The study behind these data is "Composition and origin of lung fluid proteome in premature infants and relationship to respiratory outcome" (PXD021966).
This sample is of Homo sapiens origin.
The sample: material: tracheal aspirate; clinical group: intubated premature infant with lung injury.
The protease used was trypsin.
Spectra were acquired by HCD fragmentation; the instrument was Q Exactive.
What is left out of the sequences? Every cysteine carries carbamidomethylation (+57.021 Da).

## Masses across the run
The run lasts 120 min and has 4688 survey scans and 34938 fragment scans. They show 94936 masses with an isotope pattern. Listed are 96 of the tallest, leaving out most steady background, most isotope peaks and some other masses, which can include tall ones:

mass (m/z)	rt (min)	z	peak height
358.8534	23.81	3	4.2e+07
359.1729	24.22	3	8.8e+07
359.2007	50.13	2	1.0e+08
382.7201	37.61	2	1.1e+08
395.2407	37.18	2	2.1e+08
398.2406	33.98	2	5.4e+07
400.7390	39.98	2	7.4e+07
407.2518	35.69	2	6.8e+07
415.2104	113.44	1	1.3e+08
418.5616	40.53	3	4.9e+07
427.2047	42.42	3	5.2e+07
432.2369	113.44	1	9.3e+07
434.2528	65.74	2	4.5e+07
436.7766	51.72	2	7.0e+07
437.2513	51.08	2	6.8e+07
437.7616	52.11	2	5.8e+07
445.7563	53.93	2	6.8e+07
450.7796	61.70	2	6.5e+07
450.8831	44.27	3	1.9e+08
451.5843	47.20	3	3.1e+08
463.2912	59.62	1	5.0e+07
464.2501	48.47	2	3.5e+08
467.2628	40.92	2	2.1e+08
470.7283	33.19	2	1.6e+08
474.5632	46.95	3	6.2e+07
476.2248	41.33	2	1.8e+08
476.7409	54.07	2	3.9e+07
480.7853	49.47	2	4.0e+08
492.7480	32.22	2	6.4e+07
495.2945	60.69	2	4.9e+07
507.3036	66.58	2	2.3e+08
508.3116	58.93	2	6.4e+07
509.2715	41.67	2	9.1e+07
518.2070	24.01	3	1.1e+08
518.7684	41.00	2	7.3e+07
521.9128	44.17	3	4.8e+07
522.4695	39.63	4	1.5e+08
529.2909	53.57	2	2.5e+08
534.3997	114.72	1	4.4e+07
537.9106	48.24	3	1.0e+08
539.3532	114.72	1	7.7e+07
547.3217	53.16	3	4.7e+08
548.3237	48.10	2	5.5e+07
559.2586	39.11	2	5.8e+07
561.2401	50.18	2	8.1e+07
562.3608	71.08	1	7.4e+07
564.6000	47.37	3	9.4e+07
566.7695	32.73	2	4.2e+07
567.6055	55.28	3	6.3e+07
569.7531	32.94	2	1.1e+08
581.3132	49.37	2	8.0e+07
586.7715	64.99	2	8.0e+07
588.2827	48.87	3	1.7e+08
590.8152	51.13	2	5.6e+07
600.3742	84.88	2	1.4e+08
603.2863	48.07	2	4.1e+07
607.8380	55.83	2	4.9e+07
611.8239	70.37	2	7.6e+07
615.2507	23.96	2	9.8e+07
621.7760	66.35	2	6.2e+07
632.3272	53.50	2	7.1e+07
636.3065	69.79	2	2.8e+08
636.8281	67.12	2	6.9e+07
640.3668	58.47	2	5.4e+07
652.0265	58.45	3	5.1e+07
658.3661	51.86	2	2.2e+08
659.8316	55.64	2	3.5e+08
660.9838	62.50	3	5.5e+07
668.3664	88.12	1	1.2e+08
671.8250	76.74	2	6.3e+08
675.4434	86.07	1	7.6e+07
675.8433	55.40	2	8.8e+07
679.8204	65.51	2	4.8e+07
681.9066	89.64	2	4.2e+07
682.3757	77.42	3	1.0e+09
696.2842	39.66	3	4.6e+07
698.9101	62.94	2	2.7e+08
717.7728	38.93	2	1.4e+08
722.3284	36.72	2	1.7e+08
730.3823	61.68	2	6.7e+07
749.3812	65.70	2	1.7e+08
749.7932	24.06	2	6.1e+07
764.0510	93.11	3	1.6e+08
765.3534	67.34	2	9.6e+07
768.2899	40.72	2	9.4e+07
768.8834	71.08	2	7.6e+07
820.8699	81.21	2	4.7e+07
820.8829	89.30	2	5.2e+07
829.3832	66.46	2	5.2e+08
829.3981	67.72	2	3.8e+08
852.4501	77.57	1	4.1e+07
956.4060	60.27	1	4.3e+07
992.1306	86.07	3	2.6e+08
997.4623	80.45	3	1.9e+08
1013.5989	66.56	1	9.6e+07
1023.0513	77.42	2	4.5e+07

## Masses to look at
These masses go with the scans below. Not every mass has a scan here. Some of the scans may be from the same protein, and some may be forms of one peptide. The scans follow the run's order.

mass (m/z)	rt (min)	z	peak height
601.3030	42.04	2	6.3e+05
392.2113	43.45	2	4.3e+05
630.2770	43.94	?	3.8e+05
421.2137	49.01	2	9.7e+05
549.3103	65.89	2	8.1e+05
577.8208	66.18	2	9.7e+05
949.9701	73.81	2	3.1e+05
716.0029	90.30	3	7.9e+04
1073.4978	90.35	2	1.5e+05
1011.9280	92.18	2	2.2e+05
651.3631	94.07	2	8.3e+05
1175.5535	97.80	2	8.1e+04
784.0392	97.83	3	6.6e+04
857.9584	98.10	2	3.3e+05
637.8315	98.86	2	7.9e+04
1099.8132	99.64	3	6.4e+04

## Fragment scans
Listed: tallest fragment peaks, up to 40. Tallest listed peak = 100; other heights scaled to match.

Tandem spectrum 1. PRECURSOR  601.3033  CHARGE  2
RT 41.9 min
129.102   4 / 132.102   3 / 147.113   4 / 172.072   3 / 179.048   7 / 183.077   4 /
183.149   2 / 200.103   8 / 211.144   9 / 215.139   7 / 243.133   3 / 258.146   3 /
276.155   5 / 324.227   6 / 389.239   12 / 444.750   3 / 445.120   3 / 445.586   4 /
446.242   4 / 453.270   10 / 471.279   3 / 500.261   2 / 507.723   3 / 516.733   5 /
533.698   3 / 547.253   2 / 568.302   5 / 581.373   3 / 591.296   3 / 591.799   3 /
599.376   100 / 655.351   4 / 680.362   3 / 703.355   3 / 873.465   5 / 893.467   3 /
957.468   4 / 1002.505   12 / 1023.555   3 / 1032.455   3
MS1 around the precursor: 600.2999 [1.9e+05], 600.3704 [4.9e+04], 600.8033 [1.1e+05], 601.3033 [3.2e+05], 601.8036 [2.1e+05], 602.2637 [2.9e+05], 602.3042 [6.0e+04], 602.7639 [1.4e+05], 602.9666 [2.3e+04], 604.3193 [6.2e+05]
Annotated peaks: 179.048 (y1+ +C); 547.253 (y5+); 703.355 (y6+ +R); 873.465 (y8+ +GL); 1002.505 (y9+ +E); 200.103 (b2+ +AQ); 655.351 (b6+); 1023.555 (b10+); 183.077 (b2-NH3+)
Assignment: AQEGLRPGTLC
Conf.: 0.99

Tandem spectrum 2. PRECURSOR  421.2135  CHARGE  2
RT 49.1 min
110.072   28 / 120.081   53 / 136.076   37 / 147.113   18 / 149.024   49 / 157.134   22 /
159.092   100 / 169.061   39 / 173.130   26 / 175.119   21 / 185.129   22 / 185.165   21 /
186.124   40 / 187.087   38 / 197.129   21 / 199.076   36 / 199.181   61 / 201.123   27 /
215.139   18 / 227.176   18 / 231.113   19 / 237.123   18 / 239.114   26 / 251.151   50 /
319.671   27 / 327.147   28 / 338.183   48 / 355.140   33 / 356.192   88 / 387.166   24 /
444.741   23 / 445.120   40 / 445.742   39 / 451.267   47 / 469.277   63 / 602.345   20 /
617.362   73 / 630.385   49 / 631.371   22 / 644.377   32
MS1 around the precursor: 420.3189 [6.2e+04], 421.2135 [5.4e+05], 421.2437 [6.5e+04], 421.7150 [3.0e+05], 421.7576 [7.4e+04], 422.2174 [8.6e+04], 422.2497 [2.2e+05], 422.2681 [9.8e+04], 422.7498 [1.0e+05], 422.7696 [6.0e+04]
Annotated peaks: 356.192 (y3+ +HTV); 469.277 (y4+ +I); 201.123 (y2-H2O+); 338.183 (y3-H2O+); 451.267 (y4-H2O+); 169.061 (b2-H2O+); 355.140 (b3-H2O+); 110.072 (imm(H)); 159.092 (imm(W))
Assignment: EGWIHTV
Conf.: 0.65

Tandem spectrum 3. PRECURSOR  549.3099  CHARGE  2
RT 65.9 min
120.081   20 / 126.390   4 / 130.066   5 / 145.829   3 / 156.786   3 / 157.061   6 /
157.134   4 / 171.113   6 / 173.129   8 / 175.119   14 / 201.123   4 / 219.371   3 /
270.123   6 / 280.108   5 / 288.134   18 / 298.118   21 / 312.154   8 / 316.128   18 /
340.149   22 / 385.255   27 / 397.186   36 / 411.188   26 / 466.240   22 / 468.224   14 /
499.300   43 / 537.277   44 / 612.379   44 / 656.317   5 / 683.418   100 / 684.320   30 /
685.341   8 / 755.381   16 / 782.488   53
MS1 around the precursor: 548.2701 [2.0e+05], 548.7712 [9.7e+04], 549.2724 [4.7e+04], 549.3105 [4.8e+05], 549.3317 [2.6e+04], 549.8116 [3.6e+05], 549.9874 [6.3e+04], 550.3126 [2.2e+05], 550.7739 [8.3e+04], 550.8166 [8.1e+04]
Annotated peaks: 175.119 (y1+ +R); 385.255 (y3+ +PL); 499.300 (y4+ +N); 612.379 (y5+ +L); 683.418 (y6+ +A); 782.488 (y7+ +V); 316.128 (b2+ +EW); 298.118 (b2-H2O+); 397.186 (b3-H2O+); 468.224 (b4-H2O+); 288.134 (a2+); 171.113 (internal VA)
Assignment: EWVALNPLR
Conf.: 0.99

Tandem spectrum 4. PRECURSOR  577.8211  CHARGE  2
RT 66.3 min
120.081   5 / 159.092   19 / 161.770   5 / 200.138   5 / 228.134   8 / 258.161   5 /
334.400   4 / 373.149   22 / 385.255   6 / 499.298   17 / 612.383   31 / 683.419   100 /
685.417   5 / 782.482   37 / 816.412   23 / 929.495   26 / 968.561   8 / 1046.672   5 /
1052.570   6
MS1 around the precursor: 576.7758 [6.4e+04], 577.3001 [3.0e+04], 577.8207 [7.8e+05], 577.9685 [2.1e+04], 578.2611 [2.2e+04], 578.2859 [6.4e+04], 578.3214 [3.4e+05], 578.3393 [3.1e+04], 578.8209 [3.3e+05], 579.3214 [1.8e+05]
Relative to scan 3, this peptide measures about 57.02 Da heavier. Shared peaks include that scan's y3+, y4+, y5+, y6+ and y7+. Shifted by that mass: that scan's b2+ to 373.149 (b3+ here).
Annotated peaks: 385.255 (y3+ +PLR); 499.298 (y4+ +N); 612.383 (y5+ +L); 683.419 (y6+ +A); 782.482 (y7+ +V); 968.561 (y8+ +W); 373.149 (b3+ +GEW); 200.138 (internal LN-CO); 228.134 (internal LN); 159.092 (imm(W))
Assignment: GEWVALNPLR
Conf.: 0.99

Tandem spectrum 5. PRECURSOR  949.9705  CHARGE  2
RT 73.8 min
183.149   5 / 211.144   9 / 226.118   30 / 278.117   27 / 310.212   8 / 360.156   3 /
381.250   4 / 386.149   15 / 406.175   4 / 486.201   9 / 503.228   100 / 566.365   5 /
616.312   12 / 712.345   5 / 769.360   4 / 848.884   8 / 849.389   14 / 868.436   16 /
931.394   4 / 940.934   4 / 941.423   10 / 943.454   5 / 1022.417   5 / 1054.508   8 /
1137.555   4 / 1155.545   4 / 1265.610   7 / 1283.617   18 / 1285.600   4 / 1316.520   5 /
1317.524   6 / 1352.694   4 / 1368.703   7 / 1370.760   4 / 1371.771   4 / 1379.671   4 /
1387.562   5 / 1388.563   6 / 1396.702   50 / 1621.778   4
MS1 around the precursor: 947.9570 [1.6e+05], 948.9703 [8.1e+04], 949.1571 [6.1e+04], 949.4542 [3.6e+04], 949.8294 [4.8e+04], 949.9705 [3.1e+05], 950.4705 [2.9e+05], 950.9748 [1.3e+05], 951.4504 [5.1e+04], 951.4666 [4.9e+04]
Annotated peaks: 278.117 (y2+ +CV); 406.175 (y3+ +Q); 503.228 (y4+ +P); 616.312 (y5+ +L); 712.345 (b6+); 769.360 (b7+ +G); 868.436 (b8+ +V); 1054.508 (b9+ +W); 1283.617 (b11+ +TQ); 1396.702 (b12+ +L); 486.201 (y4-NH3+); 1137.555 (b10-H2O+); 1265.610 (b11-H2O+); 1379.671 (b12-NH3+); 1368.703 (a12+); 183.149 (internal LP-CO); 211.144 (internal LP); 226.118 (internal PQ); 386.149 (internal PQC)
Assignment: SITCIHGVWTQLPQCV
Conf.: 0.99

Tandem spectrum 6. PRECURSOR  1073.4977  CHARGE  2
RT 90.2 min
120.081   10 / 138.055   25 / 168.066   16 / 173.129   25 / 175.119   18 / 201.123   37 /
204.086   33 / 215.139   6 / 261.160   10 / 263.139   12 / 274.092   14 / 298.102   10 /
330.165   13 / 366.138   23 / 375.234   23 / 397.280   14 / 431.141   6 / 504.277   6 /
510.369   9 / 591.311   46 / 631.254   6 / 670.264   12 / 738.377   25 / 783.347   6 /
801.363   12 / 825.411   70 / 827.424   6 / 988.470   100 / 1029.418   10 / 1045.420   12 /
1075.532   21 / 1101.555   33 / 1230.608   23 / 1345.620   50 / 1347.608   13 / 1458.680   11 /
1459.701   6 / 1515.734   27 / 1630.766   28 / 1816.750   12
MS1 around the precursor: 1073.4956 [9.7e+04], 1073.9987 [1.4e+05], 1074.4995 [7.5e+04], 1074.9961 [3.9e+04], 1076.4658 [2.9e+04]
Annotated peaks: 175.119 (y1+ +R); 375.234 (y3+ +SL); 504.277 (y4+ +E); 591.311 (y5+ +S); 738.377 (y6+ +F); 825.411 (y7+ +S); 988.470 (y8+ +Y); 1101.555 (y9+ +I); 1230.608 (y10+ +E); 1345.620 (y11+ +D); 1515.734 (y13+ +GL); 1630.766 (y14+ +D); 201.123 (b2+ +SL); 330.165 (b3+ +E); 631.254 (b6+ +GED); 801.363 (b8+ +GL); 1045.420 (b10+ +DE); 670.264 (b7-H2O+); 783.347 (b8-H2O+); 173.129 (a2+); 431.141 (internal EGED); 120.081 (imm(F))
Assignment: SLEGEDGLDEIYSFSESLR
Conf.: 0.99

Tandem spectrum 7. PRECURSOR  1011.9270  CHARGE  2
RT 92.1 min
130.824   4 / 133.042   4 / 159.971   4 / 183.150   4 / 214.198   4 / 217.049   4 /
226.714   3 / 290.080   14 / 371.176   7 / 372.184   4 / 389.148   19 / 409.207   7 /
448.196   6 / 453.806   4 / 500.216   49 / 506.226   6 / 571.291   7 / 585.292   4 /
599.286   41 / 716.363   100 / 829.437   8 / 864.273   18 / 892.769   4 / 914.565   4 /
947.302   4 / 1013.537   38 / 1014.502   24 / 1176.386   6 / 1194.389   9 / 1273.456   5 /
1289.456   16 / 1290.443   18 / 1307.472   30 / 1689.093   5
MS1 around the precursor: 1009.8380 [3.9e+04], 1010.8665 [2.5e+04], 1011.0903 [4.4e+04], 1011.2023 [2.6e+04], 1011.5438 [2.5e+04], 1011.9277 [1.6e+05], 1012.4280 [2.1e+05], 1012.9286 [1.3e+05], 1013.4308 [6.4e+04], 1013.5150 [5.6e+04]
Annotated peaks: 506.226 (y4+); 716.363 (y6+ +PI); 829.437 (y7+ +I); 290.080 (b2+ +EC); 864.273 (b7+); 1194.389 (b10+ +TND); 1307.472 (b11+ +I); 947.302 (b8-H2O+); 1176.386 (b10-H2O+); 1289.456 (b11-H2O+); 1290.443 (b11-NH3+); 389.148 (internal CEV); 500.216 (internal PICE); 133.042 (imm(C(cam)))
Assignment: ECDTDGWTNDIPICEVV
Conf.: 0.90

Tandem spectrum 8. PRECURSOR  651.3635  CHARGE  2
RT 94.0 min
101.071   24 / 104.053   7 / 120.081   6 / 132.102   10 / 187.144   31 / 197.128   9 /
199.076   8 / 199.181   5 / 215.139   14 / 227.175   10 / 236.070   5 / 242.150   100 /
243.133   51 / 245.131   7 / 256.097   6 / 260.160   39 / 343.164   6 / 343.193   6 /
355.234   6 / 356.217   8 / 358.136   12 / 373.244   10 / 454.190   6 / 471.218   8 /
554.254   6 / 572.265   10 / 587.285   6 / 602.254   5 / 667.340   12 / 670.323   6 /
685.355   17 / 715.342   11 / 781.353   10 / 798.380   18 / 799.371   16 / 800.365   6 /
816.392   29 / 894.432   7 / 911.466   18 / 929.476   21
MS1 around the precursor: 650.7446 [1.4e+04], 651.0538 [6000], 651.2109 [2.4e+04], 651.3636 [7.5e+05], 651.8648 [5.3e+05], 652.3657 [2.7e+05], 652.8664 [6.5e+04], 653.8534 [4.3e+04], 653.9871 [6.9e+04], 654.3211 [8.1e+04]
Annotated peaks: 132.102 (y1+ +L); 260.160 (y2+ +Q); 373.244 (y3+ +L); 215.139 (b2+ +TI); 343.193 (b3+ +Q); 572.265 (b5+ +ND); 685.355 (b6+ +I); 816.392 (b7+ +M); 929.476 (b8+ +L); 242.150 (y2-H2O+); 243.133 (y2-NH3+); 355.234 (y3-H2O+); 356.217 (y3-NH3+); 197.128 (b2-H2O+); 554.254 (b5-H2O+); 667.340 (b6-H2O+); 798.380 (b7-H2O+); 799.371 (b7-NH3+); 911.466 (b8-H2O+); 187.144 (a2+); 199.181 (internal LL-CO); 227.175 (internal LL); 245.131 (internal IM); 343.164 (internal NDI); 358.136 (internal QND); 471.218 (internal IQND); 101.071 (imm(Q)); 104.053 (imm(M))
Assignment: TIQNDIMLLQL
Conf.: 0.99

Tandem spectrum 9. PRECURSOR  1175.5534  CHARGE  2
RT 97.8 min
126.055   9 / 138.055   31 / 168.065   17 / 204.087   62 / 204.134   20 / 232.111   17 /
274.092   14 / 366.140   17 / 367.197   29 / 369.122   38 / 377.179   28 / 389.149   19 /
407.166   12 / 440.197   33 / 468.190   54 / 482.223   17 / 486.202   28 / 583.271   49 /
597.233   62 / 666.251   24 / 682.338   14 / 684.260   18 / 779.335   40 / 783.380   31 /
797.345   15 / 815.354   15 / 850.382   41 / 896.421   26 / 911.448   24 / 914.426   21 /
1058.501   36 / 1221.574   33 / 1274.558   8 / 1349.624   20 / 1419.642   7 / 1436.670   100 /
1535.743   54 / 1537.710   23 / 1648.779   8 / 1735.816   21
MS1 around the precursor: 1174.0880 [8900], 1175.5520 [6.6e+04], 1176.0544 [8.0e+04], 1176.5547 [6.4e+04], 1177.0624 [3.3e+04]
Annotated peaks: 204.134 (y2+ +GK); 367.197 (y3+ +Y); 482.223 (y4+ +D); 583.271 (y5+ +T); 682.338 (y6+ +V); 783.380 (y7+ +T); 911.448 (y8+ +Q); 1058.501 (y9+ +F); 1221.574 (y10+ +Y); 1349.624 (y11+ +Q); 1436.670 (y12+ +S); 1535.743 (y13+ +V); 486.202 (b4+); 815.354 (b7+ +ESL); 914.426 (b8+ +V); 1419.642 (y12-NH3+); 369.122 (b3-H2O+); 468.190 (b4-H2O+); 597.233 (b5-H2O+); 684.260 (b6-H2O+); 797.345 (b7-H2O+); 896.421 (b8-H2O+); 1274.558 (b11-H2O+); 377.179 (internal FQT); 389.149 (internal CVE)
Assignment: EPCVESLVSQYFQTVTDYGK
Conf.: 0.99

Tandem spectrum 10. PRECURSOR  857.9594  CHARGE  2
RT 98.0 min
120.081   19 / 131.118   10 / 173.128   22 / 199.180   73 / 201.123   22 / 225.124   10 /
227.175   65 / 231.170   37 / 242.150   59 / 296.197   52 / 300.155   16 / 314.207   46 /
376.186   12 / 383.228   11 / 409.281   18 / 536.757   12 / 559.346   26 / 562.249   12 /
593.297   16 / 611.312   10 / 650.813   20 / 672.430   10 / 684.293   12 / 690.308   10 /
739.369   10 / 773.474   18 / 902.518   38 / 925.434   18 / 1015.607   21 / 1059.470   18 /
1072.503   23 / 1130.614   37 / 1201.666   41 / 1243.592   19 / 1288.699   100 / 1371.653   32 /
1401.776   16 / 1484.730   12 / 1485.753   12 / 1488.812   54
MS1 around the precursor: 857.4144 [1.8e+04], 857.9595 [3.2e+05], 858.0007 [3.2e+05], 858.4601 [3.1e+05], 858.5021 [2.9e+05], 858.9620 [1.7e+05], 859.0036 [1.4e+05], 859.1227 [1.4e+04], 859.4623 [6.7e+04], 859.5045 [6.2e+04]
Annotated peaks: 231.170 (y2+ +IV); 242.150 (b2+ +IQ); 611.312 (b6+); 739.369 (b7+ +Q); 925.434 (b9+ +AD); 1072.503 (b10+ +F); 1371.653 (b13+ +LDA); 1484.730 (b14+ +L); 225.124 (b2-NH3+); 593.297 (b6-H2O+); 300.155 (internal LDA); 376.186 (internal DFL); 120.081 (imm(F))
Assignment: IQPGSQQADFLDALIV
Conf.: 0.90

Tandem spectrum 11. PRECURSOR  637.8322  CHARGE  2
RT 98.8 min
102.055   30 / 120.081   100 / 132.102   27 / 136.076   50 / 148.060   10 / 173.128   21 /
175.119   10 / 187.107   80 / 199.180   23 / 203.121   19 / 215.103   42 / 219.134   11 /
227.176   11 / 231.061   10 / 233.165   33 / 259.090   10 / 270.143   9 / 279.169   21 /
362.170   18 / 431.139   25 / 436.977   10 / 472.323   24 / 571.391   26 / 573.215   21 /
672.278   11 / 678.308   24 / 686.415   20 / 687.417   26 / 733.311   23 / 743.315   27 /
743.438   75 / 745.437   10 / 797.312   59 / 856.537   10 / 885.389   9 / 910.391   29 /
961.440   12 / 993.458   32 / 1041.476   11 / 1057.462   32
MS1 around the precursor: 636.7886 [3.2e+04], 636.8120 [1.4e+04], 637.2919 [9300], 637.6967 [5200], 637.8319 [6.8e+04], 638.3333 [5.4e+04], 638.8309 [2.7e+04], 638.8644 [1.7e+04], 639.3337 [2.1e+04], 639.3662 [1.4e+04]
Annotated peaks: 132.102 (y1+ +I); 231.061 (b2+ +DD); 431.139 (b4+ +EA); 573.215 (b6+ +AA); 672.278 (b7+ +V); 743.315 (b8+ +A); 227.176 (y2-H2O+); 102.055 (imm(E))
Assignment: DDEAAAVALSSLI
Conf.: 0.85

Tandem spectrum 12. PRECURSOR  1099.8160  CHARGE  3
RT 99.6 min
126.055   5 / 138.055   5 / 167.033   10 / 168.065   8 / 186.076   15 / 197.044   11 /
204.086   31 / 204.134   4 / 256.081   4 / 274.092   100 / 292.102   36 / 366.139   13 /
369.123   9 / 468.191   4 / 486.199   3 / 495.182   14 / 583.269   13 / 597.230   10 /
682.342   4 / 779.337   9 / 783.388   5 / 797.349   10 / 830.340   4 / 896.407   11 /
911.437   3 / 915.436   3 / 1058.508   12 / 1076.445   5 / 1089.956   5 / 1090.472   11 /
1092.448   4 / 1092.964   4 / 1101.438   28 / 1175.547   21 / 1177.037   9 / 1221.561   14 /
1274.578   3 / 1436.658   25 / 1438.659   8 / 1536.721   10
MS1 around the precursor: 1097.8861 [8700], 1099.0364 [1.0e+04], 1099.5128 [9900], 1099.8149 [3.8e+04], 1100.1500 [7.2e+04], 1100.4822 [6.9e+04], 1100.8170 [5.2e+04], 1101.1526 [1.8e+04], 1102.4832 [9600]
Annotated peaks: 204.134 (y2+ +GK); 583.269 (y5+ +TDY); 682.342 (y6+ +V); 783.388 (y7+ +T); 911.437 (y8+ +Q); 1058.508 (y9+ +F); 1221.561 (y10+ +Y); 1436.658 (y12+ +SQ); 486.199 (b4+); 369.123 (b3-H2O+); 468.191 (b4-H2O+); 597.230 (b5-H2O+); 797.349 (b7-H2O+); 896.407 (b8-H2O+); 1274.578 (b11-H2O+); 138.055 (oxonium HexNAc fragment); 168.065 (oxonium HexNAc-2H2O); 186.076 (oxonium HexNAc-H2O); 204.086 (oxonium HexNAc); 274.092 (oxonium NeuAc-H2O); 292.102 (oxonium NeuAc); 366.139 (oxonium HexHexNAc); 1175.547 (Y0++)
Assignment: EPCVESLVSQYFQTVTDYGK, carrying O-linked sugar of composition HexNAc1Hex1NeuAc2 (+947.323 Da) at an undetermined site
Conf.: 0.90

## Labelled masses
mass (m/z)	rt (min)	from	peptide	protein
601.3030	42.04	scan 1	AQEGLRPGTLC	CTSG
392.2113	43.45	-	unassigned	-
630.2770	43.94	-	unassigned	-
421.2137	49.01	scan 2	EGWIHTV (uncertain)	CFH, if the peptide is right
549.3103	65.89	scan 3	EWVALNPLR	CFH
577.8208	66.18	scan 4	GEWVALNPLR	CFH
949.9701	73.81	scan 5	SITCIHGVWTQLPQCV	CFH
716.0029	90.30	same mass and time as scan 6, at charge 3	SLEGEDGLDEIYSFSESLR	XRCC5
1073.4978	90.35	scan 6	SLEGEDGLDEIYSFSESLR	XRCC5
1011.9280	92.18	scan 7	ECDTDGWTNDIPICEVV	CFH
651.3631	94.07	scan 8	TIQNDIMLLQL	CTSG
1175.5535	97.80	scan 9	EPCVESLVSQYFQTVTDYGK	APOA2
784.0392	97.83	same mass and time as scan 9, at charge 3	EPCVESLVSQYFQTVTDYGK	APOA2
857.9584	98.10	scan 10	IQPGSQQADFLDALIV	XRCC5
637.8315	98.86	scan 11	DDEAAAVALSSLI	XRCC5
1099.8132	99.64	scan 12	EPCVESLVSQYFQTVTDYGK + O-linked sugar of composition HexNAc1Hex1NeuAc2 (+947.323 Da) (site open)	APOA2

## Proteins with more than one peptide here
- Scans 1 and 8: 2 peptides of Cathepsin G (CTSG, P08311). These scans cover residues 104-114 and 132-142 of its 255 residues.
- Scans 3, 4, 5 and 7: 4 peptides of Complement factor H (CFH, P08603). These scans cover residues 69-78, 128-144 and 730-745 of its 1231 residues. Scan 2 may belong here too.
- Scans 6, 10 and 11: 3 peptides of X-ray repair cross-complementing protein 5 (XRCC5, P13010). These scans cover residues 98-113, 214-232 and 369-381 of its 732 residues.